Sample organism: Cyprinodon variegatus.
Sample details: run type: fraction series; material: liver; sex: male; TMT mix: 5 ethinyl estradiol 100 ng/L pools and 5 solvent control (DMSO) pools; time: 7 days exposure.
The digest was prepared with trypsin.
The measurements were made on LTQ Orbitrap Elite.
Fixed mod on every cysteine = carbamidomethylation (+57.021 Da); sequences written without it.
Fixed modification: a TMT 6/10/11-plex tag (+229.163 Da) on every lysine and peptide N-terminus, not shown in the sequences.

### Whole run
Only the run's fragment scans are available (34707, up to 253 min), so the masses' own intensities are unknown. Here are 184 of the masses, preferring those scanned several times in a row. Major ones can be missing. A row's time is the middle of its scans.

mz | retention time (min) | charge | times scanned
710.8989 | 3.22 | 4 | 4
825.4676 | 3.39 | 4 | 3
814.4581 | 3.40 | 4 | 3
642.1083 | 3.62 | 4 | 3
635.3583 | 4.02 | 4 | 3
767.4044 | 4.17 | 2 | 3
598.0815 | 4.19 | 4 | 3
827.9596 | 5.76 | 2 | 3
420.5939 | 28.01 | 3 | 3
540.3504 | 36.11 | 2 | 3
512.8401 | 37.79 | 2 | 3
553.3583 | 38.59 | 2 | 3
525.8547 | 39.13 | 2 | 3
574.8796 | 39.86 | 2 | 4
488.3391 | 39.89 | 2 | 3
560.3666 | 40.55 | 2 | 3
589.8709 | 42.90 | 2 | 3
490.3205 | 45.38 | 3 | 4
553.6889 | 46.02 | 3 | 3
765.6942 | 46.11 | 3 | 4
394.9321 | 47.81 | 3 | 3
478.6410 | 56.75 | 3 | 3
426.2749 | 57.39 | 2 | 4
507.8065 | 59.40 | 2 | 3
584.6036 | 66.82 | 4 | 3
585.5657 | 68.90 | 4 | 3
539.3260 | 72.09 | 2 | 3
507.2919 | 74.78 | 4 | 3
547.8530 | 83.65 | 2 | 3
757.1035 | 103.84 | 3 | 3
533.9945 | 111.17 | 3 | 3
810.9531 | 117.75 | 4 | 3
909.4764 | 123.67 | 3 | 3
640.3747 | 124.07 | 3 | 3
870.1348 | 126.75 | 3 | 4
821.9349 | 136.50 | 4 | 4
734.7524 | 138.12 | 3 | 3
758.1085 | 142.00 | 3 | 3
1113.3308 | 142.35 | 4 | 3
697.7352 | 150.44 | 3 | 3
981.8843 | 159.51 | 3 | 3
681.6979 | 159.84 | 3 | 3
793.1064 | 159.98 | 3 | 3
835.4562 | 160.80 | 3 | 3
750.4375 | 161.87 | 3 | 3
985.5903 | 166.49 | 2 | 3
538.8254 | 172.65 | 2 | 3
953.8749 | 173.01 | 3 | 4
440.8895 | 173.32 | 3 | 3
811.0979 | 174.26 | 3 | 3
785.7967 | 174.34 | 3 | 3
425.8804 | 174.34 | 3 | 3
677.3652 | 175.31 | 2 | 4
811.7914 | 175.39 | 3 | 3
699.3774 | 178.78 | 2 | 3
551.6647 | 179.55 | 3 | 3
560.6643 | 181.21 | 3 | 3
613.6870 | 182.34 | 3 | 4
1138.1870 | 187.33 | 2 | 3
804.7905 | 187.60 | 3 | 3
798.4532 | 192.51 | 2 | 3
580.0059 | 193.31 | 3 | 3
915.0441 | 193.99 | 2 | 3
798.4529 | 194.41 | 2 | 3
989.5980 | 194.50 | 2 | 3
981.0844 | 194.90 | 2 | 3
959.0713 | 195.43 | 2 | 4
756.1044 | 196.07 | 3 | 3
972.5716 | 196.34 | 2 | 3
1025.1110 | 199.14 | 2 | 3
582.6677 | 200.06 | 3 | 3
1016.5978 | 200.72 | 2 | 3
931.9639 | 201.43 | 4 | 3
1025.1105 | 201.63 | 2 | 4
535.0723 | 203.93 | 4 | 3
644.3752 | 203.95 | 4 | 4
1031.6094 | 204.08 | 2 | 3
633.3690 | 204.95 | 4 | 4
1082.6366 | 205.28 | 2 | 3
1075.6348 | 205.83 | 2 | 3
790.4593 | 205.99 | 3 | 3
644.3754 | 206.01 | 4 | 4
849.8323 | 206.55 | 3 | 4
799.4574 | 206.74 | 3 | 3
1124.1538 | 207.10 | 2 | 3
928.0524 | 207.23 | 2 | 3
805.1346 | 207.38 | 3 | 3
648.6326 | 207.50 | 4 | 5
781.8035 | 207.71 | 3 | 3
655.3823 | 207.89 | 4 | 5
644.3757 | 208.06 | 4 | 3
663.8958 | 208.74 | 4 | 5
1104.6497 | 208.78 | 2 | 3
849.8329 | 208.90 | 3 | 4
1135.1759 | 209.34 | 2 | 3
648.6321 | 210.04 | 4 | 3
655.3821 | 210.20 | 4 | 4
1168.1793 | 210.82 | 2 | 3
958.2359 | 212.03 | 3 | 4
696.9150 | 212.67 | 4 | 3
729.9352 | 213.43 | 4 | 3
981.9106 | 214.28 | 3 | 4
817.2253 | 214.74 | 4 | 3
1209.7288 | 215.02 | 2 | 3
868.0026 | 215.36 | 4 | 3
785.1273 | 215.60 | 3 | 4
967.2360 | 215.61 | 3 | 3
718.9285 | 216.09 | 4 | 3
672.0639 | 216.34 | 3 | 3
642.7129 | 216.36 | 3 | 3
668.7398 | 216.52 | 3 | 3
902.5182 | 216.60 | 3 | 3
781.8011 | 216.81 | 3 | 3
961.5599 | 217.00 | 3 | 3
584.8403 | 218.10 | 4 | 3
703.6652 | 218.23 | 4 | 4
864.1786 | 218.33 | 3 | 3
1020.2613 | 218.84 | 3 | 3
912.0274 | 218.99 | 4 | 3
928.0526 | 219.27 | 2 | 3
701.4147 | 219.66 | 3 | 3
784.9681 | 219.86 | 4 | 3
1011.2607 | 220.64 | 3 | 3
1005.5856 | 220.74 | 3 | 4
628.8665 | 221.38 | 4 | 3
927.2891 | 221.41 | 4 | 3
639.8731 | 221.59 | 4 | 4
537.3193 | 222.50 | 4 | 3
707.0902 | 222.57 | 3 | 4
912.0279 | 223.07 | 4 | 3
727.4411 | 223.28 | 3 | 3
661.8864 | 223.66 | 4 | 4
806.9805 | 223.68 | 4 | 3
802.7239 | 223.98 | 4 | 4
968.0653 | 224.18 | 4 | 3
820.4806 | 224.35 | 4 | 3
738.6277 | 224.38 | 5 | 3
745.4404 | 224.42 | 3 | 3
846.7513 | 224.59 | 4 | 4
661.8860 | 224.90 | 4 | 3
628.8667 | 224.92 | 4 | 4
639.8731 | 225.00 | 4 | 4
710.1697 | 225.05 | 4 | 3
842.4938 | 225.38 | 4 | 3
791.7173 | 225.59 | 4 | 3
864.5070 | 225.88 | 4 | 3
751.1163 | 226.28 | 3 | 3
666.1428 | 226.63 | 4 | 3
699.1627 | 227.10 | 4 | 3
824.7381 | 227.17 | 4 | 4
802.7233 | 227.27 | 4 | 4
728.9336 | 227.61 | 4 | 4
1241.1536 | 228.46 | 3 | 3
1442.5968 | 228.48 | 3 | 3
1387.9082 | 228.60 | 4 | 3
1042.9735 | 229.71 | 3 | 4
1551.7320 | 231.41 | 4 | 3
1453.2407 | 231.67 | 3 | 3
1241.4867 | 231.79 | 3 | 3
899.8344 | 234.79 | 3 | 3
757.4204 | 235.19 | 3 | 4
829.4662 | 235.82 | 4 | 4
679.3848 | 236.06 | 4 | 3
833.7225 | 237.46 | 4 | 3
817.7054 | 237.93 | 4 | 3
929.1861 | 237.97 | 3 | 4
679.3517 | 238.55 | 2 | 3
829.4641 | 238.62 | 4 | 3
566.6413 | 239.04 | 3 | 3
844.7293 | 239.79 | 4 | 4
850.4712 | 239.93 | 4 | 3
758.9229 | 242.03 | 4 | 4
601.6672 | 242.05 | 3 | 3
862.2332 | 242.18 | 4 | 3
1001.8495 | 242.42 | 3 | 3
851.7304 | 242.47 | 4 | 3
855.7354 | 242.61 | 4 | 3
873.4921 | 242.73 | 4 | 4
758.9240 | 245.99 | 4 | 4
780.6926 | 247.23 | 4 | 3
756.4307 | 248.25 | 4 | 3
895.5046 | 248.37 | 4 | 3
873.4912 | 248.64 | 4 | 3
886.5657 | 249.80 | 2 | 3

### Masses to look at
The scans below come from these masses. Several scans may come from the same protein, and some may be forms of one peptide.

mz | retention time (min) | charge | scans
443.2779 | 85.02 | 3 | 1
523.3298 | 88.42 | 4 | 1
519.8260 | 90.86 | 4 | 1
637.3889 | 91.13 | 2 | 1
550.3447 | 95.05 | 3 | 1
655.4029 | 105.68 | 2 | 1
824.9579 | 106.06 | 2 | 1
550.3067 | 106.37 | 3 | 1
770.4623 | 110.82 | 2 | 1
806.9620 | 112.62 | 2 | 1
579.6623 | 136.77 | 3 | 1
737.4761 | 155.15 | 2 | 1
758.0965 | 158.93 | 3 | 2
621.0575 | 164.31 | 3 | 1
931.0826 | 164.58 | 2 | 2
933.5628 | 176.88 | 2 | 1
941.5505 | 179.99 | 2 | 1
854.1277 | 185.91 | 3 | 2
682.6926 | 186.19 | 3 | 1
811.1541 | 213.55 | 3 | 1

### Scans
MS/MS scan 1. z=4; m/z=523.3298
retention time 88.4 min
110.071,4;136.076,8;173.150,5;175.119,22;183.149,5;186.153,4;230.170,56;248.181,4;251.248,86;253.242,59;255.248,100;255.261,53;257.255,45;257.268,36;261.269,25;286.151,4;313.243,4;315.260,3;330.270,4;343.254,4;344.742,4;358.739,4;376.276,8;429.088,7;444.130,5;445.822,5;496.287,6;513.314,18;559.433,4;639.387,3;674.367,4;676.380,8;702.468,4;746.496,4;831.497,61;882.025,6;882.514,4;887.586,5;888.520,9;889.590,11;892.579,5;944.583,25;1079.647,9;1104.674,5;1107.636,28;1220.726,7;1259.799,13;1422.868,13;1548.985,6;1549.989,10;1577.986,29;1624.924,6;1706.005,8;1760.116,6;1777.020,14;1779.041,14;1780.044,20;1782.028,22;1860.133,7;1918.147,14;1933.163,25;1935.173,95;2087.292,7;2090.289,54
Fragment matches: 175.119: y1, 513.314: y4, 1259.799: y8, 358.739: b2²⁺, 831.497: b3, 944.583: b4, 1107.636: b5, 1220.726: b6, 1577.986: b7, 286.151: y2-NH3, 496.287: y4-NH3, 559.433: a1, 1079.647: a5, 1549.989: a7, 2090.289: precursor, 136.076: Y immonium, 230.170: intact tag
Ranking: {"KEDLYIKPIQR": "confident"}
Source protein: a variant or close relative of Eukaryotic translation elongation factor 2 (A0A3Q2CGD0)

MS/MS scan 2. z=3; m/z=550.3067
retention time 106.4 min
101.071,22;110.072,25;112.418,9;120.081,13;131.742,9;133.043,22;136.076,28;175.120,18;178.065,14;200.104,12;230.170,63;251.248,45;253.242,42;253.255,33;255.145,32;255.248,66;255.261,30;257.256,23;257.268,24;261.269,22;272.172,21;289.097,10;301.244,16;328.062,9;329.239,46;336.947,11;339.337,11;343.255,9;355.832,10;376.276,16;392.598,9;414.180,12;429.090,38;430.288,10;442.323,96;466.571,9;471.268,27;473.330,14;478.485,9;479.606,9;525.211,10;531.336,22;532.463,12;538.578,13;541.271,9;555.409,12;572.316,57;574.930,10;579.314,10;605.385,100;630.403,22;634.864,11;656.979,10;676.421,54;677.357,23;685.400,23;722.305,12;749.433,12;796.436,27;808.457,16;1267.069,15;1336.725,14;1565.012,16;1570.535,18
Fragment matches: 175.120: y1, 272.172: y2, 471.268: y4, 572.316: y5, 685.400: y6, 329.239: b1, 442.323: b2, 605.385: b3, 676.421: b4, 255.145: y2-NH3, 796.436: y7-NH3, 301.244: a1, 101.071: Q immonium, 133.043: C(cam) immonium, 136.076: Y immonium, 230.170: intact tag
Ranking: {"VLYACQLTAQPR": "confident"}
Source protein: a variant or close relative of Eukaryotic translation elongation factor 2 (A0A3Q2CGD0)

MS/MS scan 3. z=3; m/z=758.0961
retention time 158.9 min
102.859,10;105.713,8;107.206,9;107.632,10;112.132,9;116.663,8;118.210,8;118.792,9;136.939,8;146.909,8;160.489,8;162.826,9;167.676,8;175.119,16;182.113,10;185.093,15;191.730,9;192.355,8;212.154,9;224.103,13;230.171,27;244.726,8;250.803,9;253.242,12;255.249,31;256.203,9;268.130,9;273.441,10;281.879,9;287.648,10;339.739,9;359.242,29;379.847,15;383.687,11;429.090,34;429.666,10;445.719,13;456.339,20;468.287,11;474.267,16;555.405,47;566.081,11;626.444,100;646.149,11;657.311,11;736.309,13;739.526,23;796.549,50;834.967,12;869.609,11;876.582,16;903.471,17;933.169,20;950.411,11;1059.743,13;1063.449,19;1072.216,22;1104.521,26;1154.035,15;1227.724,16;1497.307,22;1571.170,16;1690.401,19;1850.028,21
Fragment matches: 175.119: y1, 359.242: y3, 474.267: y4, 1104.521: y10, 456.339: b2, 555.405: b3, 626.444: b4, 739.526: b5, 796.549: b6, 230.171: intact tag
Ranking: {"LLVALGTTVASDQTAQDLAR": "probable"}
Source protein: Phospholipase A2-activating protein (A0A3Q2D3U2)

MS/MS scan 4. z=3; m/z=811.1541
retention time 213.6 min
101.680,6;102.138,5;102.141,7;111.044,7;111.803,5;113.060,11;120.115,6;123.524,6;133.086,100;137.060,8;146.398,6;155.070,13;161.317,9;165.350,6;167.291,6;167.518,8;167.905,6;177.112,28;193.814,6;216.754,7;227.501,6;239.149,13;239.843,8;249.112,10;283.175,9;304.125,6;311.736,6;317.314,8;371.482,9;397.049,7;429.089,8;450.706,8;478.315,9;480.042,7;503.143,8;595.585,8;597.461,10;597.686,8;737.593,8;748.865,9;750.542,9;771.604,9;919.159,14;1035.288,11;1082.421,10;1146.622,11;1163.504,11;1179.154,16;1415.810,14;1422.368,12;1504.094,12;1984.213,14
Fragment matches: no ion series assigned
Ranking: unassigned

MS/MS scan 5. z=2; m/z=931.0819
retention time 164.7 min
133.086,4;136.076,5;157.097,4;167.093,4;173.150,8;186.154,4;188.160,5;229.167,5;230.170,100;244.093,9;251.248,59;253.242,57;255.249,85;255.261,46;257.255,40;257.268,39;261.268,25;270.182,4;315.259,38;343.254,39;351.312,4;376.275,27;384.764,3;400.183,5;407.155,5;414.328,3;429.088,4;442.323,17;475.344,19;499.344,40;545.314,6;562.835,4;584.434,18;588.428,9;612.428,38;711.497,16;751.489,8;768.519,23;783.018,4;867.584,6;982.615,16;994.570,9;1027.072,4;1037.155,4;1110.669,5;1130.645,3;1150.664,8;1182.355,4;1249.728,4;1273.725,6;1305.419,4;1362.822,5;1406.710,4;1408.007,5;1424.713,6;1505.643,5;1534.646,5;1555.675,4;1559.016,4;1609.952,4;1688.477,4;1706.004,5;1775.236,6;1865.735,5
Fragment matches: 376.275: y1, 475.344: y2, 588.428: y3, 751.489: y4, 994.570: y6, 1150.664: y8, 1249.728: y9, 1362.822: y10, 343.254: b1, 442.323: b2, 499.344: b3, 612.428: b4, 711.497: b5, 768.519: b6, 867.584: b7, 982.615: b8, 1110.669: b9, 1273.725: b10, 315.259: a1, 414.328: a2, 584.434: a4, 270.182: internal-VGL, 400.183: internal-GVDQ, 407.155: internal-DQY, 136.076: Y immonium, 230.170: intact tag
Ranking: {"IVGLVGVDQYLVK": "confident"}
Source protein: Eukaryotic translation elongation factor 2 (A0A3Q2CGD0)

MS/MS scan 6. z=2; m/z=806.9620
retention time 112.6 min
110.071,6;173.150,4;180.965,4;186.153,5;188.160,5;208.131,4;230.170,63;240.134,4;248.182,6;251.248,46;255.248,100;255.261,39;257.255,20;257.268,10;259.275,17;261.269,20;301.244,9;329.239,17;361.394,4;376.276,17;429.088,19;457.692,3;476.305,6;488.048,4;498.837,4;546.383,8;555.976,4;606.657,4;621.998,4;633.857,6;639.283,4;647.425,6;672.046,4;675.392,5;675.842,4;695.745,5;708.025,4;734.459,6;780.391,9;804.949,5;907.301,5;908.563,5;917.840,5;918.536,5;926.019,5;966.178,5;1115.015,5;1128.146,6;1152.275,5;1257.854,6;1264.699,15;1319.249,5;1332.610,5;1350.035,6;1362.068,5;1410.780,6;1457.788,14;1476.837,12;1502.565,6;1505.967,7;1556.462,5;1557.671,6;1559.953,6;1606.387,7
Fragment matches: 376.276: y1, 546.383: y3, 647.425: y4, 734.459: y5, 329.239: b1, 476.305: b2, 780.391: b5, 301.244: a1, 230.170: intact tag
Ranking: {"VFSGCVSTGLK": "probable"}
Source protein: a variant or close relative of Eukaryotic translation elongation factor 2 (A0A3Q2CGD0)

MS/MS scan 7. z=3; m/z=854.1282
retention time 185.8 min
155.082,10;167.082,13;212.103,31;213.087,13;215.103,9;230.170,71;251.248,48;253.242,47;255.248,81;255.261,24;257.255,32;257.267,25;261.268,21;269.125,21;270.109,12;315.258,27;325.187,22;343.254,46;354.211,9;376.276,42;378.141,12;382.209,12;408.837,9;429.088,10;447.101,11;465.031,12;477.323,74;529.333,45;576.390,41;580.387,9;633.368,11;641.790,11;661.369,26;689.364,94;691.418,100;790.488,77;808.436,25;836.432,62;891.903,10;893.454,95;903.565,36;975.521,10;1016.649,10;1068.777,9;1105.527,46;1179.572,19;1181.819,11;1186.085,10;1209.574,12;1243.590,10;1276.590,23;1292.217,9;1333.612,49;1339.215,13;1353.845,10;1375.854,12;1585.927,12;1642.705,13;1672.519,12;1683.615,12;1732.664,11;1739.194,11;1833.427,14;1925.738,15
Fragment matches: 376.276: y1, 477.323: y2, 576.390: y3, 691.418: y4, 790.488: y5, 903.565: y6, 1016.649: y7, 343.254: b1, 529.333: b2, 689.364: b3, 836.432: b4, 893.454: b5, 1105.527: b7, 1276.590: b9, 1333.612: b10, 315.258: a1, 661.369: a3, 808.436: a4, 155.082: internal-GP, 212.103: internal-PN, 213.087: internal-PD, 215.103: internal-VD, 269.125: internal-NGP, 270.109: internal-GPD, 325.187: internal-PNL, 382.209: internal-GPNL, 230.170: intact tag
Ranking: {"IWCFGPDGNGPNLLVDVTK": "confident"}
Source protein: Eukaryotic translation elongation factor 2 (A0A3Q2CGD0)

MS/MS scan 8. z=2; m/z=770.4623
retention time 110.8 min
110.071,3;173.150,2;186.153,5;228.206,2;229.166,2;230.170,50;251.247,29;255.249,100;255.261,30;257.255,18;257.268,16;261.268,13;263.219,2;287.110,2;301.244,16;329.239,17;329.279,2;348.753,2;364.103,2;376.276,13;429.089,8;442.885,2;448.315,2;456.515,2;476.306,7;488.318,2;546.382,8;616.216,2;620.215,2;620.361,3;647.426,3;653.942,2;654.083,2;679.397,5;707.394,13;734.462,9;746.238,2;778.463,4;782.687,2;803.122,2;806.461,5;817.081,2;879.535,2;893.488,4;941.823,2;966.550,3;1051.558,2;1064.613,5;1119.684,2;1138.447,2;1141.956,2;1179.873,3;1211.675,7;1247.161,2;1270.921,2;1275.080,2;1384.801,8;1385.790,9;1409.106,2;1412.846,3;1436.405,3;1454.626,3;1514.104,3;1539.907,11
Fragment matches: 376.276: y1, 546.382: y3, 647.426: y4, 734.462: y5, 1064.613: y9, 1211.675: y10, 329.239: b1, 476.306: b2, 620.361: b4, 707.394: b5, 806.461: b6, 893.488: b7, 1051.558: b9, 301.244: a1, 448.315: a2, 679.397: a5, 778.463: a6, 1539.907: precursor, 230.170: intact tag
Ranking: {"VFSGSVSTGLK": "confident"}
Source protein: Eukaryotic translation elongation factor 2 (A0A3Q2CGD0)

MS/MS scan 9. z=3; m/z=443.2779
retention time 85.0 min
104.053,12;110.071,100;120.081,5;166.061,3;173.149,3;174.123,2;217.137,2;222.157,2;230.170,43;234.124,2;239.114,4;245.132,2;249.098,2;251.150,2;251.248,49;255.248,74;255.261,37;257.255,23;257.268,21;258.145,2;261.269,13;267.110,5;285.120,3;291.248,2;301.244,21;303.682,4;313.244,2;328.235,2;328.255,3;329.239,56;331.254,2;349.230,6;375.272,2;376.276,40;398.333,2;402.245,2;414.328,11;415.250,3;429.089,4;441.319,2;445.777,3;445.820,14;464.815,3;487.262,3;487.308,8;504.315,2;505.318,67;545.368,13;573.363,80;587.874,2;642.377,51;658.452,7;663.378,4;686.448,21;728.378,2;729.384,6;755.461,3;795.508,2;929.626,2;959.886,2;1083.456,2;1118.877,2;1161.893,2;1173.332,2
Fragment matches: 376.276: y1, 505.318: y2, 642.377: y3, 755.461: y4, 329.239: b1, 573.363: b3, 686.448: b4, 487.308: y2-H2O, 301.244: a1, 414.328: a2, 545.368: a3, 658.452: a4, 217.137: internal-LM-CO, 239.114: internal-HE-CO, 245.132: internal-LM, 249.098: internal-HE-H2O, 251.150: internal-LH, 267.110: internal-HE, 104.053: M immonium, 110.071: H immonium, 230.170: intact tag
Ranking: {"VLMLHEK": "confident"}
Source protein: Uncharacterized protein (A0A3Q2EGV0)

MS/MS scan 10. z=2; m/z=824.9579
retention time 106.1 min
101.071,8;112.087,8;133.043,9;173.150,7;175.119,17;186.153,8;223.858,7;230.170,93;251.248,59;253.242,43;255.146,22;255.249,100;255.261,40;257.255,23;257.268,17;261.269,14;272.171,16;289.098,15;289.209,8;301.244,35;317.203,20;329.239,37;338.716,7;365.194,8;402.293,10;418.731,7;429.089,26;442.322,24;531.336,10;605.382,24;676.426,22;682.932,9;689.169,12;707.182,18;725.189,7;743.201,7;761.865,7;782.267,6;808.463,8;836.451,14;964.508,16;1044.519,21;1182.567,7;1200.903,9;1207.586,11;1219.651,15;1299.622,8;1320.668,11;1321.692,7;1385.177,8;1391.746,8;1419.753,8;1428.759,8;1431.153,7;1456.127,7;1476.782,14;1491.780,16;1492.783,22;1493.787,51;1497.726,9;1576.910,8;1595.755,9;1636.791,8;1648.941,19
The same neutral mass as scan 2, at another charge and at about the same time. The peaks in common include scan 2's b1, b2, b3, b4, y1 and y2.
Fragment matches: 175.119: y1, 272.171: y2, 1044.519: y9, 1207.586: y10, 1320.668: y11, 329.239: b1, 442.322: b2, 605.382: b3, 676.426: b4, 836.451: b5, 964.508: b6, 255.146: y2-NH3, 301.244: a1, 101.071: Q immonium, 112.087: R-NH3 immonium, 133.043: C(cam) immonium, 230.170: intact tag
Ranking: {"VLYACQLTAQPR": "confident"}
Source protein: a variant or close relative of Eukaryotic translation elongation factor 2 (A0A3Q2CGD0)

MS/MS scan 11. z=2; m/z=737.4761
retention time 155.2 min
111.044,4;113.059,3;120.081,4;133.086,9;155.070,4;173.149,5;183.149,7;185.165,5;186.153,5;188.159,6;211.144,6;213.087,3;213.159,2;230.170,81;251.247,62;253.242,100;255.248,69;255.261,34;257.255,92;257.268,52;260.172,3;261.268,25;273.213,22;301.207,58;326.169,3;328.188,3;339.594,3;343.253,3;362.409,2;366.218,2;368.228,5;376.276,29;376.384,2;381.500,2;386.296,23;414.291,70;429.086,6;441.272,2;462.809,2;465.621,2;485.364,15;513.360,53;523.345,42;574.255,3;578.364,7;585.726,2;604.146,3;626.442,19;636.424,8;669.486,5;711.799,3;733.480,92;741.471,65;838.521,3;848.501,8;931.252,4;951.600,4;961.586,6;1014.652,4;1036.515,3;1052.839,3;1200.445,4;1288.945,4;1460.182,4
Fragment matches: 376.276: y1, 523.345: y2, 636.424: y3, 733.480: y4, 848.501: y5, 961.586: y6, 301.207: b1, 414.291: b2, 513.360: b3, 626.442: b4, 741.471: b5, 838.521: b6, 951.600: b7, 578.364: y8-H2O²⁺, 273.213: a1, 386.296: a2, 485.364: a3, 183.149: internal-PI-CO, 185.165: internal-LV-CO, 211.144: internal-PI, 213.087: internal-DP, 213.159: internal-LV, 326.169: internal-LDP, 328.188: internal-VLD, 441.272: internal-LVLD, 120.081: F immonium, 230.170: intact tag
Ranking: {"ALVLDPIFK": "confident"}
Source protein: Eukaryotic translation elongation factor 2 (A0A3Q2CGD0)

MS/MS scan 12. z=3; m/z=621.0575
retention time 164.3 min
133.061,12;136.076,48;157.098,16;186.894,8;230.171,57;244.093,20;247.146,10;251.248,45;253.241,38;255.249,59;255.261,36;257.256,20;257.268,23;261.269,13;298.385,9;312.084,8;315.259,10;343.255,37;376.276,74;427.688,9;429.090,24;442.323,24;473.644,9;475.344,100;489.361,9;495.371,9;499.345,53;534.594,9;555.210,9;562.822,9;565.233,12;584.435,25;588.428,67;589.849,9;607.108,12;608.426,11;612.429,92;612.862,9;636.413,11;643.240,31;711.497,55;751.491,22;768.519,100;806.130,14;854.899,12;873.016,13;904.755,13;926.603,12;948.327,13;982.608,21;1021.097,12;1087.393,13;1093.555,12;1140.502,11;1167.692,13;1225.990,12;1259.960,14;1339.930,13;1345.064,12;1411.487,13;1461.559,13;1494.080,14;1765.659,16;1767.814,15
Same neutral mass as scan 5, at another charge and at about the same time. Shared peaks include that scan's b4, b5, b6, b8, y1, y2, y3 and y4.
Fragment matches: 376.276: y1, 475.344: y2, 588.428: y3, 751.491: y4, 343.255: b1, 442.323: b2, 499.345: b3, 612.429: b4, 711.497: b5, 768.519: b6, 982.608: b8, 315.259: a1, 584.435: a4, 157.098: internal-VG, 244.093: internal-DQ, 136.076: Y immonium, 230.171: intact tag
Ranking: {"IVGLVGVDQYLVK": "confident"}
Source protein: Eukaryotic translation elongation factor 2 (A0A3Q2CGD0)

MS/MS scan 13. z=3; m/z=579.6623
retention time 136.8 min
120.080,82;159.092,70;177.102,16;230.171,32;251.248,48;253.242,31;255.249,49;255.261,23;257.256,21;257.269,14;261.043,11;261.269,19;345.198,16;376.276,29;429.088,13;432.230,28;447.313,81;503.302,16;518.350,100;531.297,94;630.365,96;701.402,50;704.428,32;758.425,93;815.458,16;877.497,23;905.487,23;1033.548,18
Fragment matches: 376.276: y1, 447.313: y2, 518.350: y3, 704.428: y4, 345.198: b1, 432.230: b2, 531.297: b3, 630.365: b4, 701.402: b5, 758.425: b6, 905.487: b7, 1033.548: b8, 815.458: y5-NH3, 503.302: a3, 877.497: a7, 120.080: F immonium, 159.092: W immonium, 230.171: intact tag
Ranking: {"DSVVAGFQWAAK": "confident"}
Source protein: Eukaryotic translation elongation factor 2 (A0A3Q2CGD0)

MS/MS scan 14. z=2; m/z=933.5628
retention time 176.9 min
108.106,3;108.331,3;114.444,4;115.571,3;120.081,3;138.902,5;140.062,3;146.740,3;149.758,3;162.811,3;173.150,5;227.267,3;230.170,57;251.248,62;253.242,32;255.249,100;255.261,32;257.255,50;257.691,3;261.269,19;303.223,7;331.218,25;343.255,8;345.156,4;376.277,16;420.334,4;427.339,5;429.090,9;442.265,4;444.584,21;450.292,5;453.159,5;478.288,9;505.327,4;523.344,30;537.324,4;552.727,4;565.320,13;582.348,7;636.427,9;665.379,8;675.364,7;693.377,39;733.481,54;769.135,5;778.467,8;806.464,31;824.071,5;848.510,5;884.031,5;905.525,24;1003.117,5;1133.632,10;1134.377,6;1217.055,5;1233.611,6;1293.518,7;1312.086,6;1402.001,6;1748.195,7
Fragment matches: 376.277: y1, 523.344: y2, 636.427: y3, 733.481: y4, 848.510: y5, 331.218: b1, 478.288: b2, 565.320: b3, 693.377: b4, 806.464: b5, 905.525: b6, 1133.632: b8, 675.364: b4-H2O, 303.223: a1, 450.292: a2, 537.324: a3, 665.379: a4, 778.467: a5, 120.081: F immonium, 230.170: intact tag
Ranking: {"TFSQLVLDPIFK": "confident"}
Source protein: a variant or close relative of Eukaryotic translation elongation factor 2 (A0A3Q2CGD0)

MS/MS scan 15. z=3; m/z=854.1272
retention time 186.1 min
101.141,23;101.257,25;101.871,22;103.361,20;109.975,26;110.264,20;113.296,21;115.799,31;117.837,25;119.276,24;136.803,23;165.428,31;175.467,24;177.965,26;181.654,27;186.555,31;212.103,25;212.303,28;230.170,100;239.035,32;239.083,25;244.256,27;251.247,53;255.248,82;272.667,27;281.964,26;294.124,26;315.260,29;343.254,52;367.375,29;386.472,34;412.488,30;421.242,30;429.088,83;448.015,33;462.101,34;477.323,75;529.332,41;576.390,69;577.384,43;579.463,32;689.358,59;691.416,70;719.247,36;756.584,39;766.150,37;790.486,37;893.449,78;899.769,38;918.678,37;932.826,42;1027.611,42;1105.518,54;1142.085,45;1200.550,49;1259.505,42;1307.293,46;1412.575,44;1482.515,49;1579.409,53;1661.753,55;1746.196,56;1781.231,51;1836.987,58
Same precursor as scan 7 and at about the same time. Recurring here: scan 7's b2, b3, b5, b7, y2, y3, y4 and y5.
Fragment matches: 477.323: y2, 576.390: y3, 691.416: y4, 790.486: y5, 343.254: b1, 529.332: b2, 689.358: b3, 893.449: b5, 1105.518: b7, 315.260: a1, 230.170: intact tag
Ranking: {"IWCFGPDGNGPNLLVDVTK": "confident"}
Source protein: Eukaryotic translation elongation factor 2 (A0A3Q2CGD0)

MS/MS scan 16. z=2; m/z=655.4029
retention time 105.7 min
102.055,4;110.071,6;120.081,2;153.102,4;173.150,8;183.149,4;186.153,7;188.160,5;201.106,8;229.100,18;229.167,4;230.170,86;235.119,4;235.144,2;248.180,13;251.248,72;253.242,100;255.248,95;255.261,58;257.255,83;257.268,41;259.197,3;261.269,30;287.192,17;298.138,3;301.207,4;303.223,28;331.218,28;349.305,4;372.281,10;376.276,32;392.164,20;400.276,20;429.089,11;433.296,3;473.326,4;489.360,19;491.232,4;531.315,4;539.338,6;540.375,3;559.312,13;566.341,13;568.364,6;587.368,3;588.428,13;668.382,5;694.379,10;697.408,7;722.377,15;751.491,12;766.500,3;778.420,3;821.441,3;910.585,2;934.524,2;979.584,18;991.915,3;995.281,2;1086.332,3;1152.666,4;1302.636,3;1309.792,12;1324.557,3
Fragment matches: 376.276: y1, 489.360: y2, 588.428: y3, 751.491: y4, 979.584: y6, 331.218: b1, 559.312: b3, 722.377: b4, 821.441: b5, 934.524: b6, 303.223: a1, 400.276: a2, 531.315: a3, 694.379: a4, 1309.792: precursor, 392.164: internal-PMY, 491.232: internal-PMYV, 230.170: intact tag
Ranking: {"TPMYVIK": "probable"}
Source protein: Eukaryotic translation elongation factor 2 (A0A3Q2CGD0)

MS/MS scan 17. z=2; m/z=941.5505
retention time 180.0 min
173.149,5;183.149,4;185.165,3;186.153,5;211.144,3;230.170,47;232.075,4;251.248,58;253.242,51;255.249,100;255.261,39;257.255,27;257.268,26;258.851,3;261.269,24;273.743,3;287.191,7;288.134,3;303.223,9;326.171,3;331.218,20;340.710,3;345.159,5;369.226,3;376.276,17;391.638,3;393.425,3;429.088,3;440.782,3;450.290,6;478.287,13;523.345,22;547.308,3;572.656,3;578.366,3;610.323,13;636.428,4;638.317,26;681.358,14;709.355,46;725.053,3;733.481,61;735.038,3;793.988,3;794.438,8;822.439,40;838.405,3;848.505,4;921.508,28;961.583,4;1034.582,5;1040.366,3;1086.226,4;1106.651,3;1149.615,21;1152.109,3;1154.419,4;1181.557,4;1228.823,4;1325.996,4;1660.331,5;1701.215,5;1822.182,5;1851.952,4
Compared with scan 11, the neutral mass is about 408.15 Da heavier. Shared peaks include scan 11's y1, y2, y3, y4, y5 and y6. Moved by the same mass: that scan's b1 to 709.355 (b4 here), b2 to 822.439 (b5 here), b3 to 921.508 (b6 here), b4 to 1034.582 (b7 here), b5 to 1149.615 (b8 here).
Fragment matches: 376.276: y1, 523.345: y2, 636.428: y3, 733.481: y4, 848.505: y5, 961.583: y6, 331.218: b1, 478.287: b2, 638.317: b3, 709.355: b4, 822.439: b5, 921.508: b6, 1034.582: b7, 1149.615: b8, 578.366: y8-H2O²⁺, 303.223: a1, 450.290: a2, 610.323: a3, 681.358: a4, 794.438: a5, 326.171: internal-LDP, 345.159: internal-CAL, 230.170: intact tag
Ranking: {"TFCALVLDPIFK": "confident"}
Source protein: Eukaryotic translation elongation factor 2 (A0A3Q2CGD0)

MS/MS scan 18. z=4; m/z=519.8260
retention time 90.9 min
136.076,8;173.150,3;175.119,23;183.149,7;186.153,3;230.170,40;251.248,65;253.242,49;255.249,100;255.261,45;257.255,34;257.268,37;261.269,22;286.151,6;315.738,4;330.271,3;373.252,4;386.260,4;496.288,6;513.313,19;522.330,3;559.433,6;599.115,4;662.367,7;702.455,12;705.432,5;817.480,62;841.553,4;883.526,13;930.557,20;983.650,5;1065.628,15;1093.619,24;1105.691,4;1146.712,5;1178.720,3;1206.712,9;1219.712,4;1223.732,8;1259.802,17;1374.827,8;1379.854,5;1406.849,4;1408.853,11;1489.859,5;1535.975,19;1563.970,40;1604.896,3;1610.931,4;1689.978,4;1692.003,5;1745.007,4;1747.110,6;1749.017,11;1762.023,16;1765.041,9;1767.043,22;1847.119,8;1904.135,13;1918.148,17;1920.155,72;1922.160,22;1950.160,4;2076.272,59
Fragment matches: 175.119: y1, 513.313: y4, 983.650: y6, 1146.712: y7, 1259.802: y8, 1374.827: y9, 1489.859: y10, 702.455: b2, 817.480: b3, 930.557: b4, 1093.619: b5, 1206.712: b6, 1563.970: b7, 286.151: y2-NH3, 496.288: y4-NH3, 559.433: a1, 1065.628: a5, 1178.720: a6, 1535.975: a7, 2076.272: precursor, 136.076: Y immonium, 230.170: intact tag
Ranking: {"KDDLYLKPIQR": "confident"}
Source protein: Eukaryotic translation elongation factor 2 (A0A3Q2CGD0)

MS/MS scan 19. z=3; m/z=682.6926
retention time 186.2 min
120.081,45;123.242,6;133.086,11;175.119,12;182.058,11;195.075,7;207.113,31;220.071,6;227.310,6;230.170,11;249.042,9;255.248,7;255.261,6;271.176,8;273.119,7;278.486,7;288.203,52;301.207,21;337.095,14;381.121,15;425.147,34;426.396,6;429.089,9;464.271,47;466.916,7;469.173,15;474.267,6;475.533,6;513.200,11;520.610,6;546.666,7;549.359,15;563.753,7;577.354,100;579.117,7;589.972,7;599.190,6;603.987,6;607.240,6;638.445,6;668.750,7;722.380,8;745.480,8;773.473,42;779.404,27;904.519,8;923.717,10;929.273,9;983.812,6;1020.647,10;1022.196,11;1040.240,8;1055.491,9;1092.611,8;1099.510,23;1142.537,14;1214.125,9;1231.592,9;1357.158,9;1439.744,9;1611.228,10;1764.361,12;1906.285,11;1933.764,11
Fragment matches: 175.119: y1, 288.203: y2, 474.267: y4, 722.380: y6, 779.404: y7, 1142.537: y10, 301.207: b1, 464.271: b2, 577.354: b3, 773.473: b5, 904.519: b6, 271.176: y2-NH3, 549.359: a3, 745.480: a5, 120.081: F immonium, 230.170: intact tag
Ranking: {"AYLPVMESFGFTADLR": "confident"}
Source protein: Eukaryotic translation elongation factor 2 (A0A3Q2CGD0)

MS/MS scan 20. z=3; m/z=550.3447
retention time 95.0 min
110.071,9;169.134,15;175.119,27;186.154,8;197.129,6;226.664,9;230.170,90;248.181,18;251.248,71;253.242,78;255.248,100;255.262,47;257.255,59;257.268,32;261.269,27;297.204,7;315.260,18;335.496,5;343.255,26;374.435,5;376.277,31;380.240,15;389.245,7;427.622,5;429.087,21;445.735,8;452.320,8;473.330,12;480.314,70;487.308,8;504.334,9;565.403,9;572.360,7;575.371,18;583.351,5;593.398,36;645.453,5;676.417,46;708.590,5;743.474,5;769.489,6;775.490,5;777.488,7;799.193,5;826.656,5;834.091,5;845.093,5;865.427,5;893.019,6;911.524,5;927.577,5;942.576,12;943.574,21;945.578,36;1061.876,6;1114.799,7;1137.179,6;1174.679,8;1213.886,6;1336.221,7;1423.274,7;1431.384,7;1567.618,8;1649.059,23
Fragment matches: 376.277: y1, 504.334: y2, 575.371: y3, 676.417: y4, 775.490: y5, 343.255: b1, 480.314: b2, 593.398: b3, 297.204: b3²⁺, 777.488: b5, 389.245: b5²⁺, 487.308: b7²⁺, 380.240: b5-H2O²⁺, 315.260: a1, 452.320: a2, 565.403: a3, 110.071: H immonium, 230.170: intact tag
Ranking: {"IHLPSPVTAQK": "confident"}
Source protein: Eukaryotic translation elongation factor 2 (A0A3Q2CGD0)

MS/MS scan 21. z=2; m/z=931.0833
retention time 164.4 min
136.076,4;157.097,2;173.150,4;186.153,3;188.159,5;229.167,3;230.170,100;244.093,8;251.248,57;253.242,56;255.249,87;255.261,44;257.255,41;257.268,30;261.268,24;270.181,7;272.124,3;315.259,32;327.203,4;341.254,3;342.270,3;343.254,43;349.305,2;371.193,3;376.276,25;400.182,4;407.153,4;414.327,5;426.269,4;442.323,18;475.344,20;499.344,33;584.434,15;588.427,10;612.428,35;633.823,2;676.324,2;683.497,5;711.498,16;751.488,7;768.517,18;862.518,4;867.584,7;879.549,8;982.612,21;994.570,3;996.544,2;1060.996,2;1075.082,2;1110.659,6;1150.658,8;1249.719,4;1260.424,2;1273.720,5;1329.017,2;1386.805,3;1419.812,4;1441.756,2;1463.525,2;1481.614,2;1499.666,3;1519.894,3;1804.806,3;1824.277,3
The same neutral mass as scan 12, in a different charge state and at about the same time. Recurring here: scan 12's b4, b5, b6, b8, y1, y2, y3 and y4.
Fragment matches: 376.276: y1, 475.344: y2, 588.427: y3, 751.488: y4, 879.549: y5, 994.570: y6, 1150.658: y8, 343.254: b1, 442.323: b2, 499.344: b3, 612.428: b4, 711.498: b5, 768.517: b6, 867.584: b7, 982.612: b8, 1110.659: b9, 1273.720: b10, 1386.805: b11, 862.518: y5-NH3, 315.259: a1, 414.327: a2, 584.434: a4, 683.497: a5, 270.181: internal-VGL, 272.124: internal-GVD, 327.203: internal-GLVG, 371.193: internal-VGVD, 400.182: internal-GVDQ, 407.153: internal-DQY, 136.076: Y immonium, 230.170: intact tag
Ranking: {"IVGLVGVDQYLVK": "confident"}
Source protein: Eukaryotic translation elongation factor 2 (A0A3Q2CGD0)

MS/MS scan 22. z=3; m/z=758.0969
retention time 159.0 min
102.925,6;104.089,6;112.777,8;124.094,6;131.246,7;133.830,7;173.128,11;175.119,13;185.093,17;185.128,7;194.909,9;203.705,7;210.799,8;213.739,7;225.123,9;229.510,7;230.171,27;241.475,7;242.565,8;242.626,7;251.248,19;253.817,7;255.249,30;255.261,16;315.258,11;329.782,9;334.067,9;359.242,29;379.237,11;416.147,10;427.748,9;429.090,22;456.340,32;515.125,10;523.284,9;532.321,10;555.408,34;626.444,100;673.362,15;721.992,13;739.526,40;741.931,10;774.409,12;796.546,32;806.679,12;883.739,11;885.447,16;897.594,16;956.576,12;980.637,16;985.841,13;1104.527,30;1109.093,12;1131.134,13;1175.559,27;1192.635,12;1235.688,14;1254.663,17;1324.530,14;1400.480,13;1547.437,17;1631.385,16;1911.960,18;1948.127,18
The same precursor as scan 3 and at about the same time. Shared peaks include that scan's b2, b3, b4, b5, b6, y1, y3 and y10.
Fragment matches: 175.119: y1, 359.242: y3, 673.362: y6, 774.409: y7, 1104.527: y10, 1175.559: y11, 456.340: b2, 555.408: b3, 626.444: b4, 739.526: b5, 796.546: b6, 897.594: b7, 885.447: y8-NH3, 980.637: b8-H2O, 315.258: a1, 185.128: internal-AL, 230.171: intact tag
Ranking: {"LLVALGTTVASDQTAQDLAR": "confident"}
Source protein: Phospholipase A2-activating protein (A0A3Q2D3U2)

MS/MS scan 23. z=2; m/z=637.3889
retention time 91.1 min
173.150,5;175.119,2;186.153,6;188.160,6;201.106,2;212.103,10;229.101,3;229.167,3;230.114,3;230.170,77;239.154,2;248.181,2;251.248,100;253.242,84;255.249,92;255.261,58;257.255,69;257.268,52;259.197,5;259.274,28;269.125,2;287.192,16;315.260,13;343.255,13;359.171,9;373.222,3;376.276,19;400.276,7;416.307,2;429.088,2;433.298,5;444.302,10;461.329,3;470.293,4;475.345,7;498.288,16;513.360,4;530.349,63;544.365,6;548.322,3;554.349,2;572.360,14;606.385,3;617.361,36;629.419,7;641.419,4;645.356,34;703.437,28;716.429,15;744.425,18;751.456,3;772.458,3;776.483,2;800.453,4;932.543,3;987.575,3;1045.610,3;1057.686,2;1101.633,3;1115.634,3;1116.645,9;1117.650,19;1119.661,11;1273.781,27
Fragment matches: 376.276: y1, 433.298: y2, 530.349: y3, 629.419: y4, 776.483: y5, 987.575: y7, 287.192: b1, 498.288: b3, 645.356: b4, 744.425: b5, 259.197: a1, 470.293: a3, 617.361: a4, 716.429: a5, 230.170: intact tag
Ranking: {"GPNFVPGK": "confident"}
Source protein: Eukaryotic translation elongation factor 2 (A0A3Q2CGD0)

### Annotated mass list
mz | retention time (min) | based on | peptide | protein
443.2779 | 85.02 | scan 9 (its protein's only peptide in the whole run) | VLMLHEK | Uncharacterized protein (A0A3Q2EGV0) (rests on one peptide)
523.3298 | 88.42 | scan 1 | KEDLYIKPIQR | a variant or close relative of Eukaryotic translation elongation factor 2 (A0A3Q2CGD0)
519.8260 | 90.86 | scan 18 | KDDLYLKPIQR | Eukaryotic translation elongation factor 2 (A0A3Q2CGD0)
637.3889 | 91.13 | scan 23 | GPNFVPGK | Eukaryotic translation elongation factor 2 (A0A3Q2CGD0)
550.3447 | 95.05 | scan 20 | IHLPSPVTAQK | Eukaryotic translation elongation factor 2 (A0A3Q2CGD0)
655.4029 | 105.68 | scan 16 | TPMYVIK | Eukaryotic translation elongation factor 2 (A0A3Q2CGD0)
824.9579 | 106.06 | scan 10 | VLYACQLTAQPR | a variant or close relative of Eukaryotic translation elongation factor 2 (A0A3Q2CGD0)
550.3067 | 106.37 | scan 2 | VLYACQLTAQPR | a variant or close relative of Eukaryotic translation elongation factor 2 (A0A3Q2CGD0)
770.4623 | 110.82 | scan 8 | VFSGSVSTGLK | Eukaryotic translation elongation factor 2 (A0A3Q2CGD0)
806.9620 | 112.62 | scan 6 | VFSGCVSTGLK | a variant or close relative of Eukaryotic translation elongation factor 2 (A0A3Q2CGD0)
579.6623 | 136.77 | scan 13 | DSVVAGFQWAAK | Eukaryotic translation elongation factor 2 (A0A3Q2CGD0)
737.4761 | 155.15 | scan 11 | ALVLDPIFK | Eukaryotic translation elongation factor 2 (A0A3Q2CGD0)
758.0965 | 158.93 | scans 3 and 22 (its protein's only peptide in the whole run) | LLVALGTTVASDQTAQDLAR | Phospholipase A2-activating protein (A0A3Q2D3U2) (rests on one peptide)
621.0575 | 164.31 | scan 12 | IVGLVGVDQYLVK | Eukaryotic translation elongation factor 2 (A0A3Q2CGD0)
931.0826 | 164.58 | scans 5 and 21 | IVGLVGVDQYLVK | Eukaryotic translation elongation factor 2 (A0A3Q2CGD0)
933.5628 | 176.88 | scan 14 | TFSQLVLDPIFK | a variant or close relative of Eukaryotic translation elongation factor 2 (A0A3Q2CGD0)
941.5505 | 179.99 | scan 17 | TFCALVLDPIFK | Eukaryotic translation elongation factor 2 (A0A3Q2CGD0)
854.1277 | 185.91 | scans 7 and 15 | IWCFGPDGNGPNLLVDVTK | Eukaryotic translation elongation factor 2 (A0A3Q2CGD0)
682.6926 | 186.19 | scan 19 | AYLPVMESFGFTADLR | Eukaryotic translation elongation factor 2 (A0A3Q2CGD0)
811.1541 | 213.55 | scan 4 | unassigned | -

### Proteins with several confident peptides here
- Scans 1, 2, 5, 6, 7, 8, 10, 11, 12, 13, 14, 15, 16, 17, 18, 19, 20, 21 and 23: 15 peptides of Eukaryotic translation elongation factor 2 (A0A3Q2CGD0) or of its close relatives.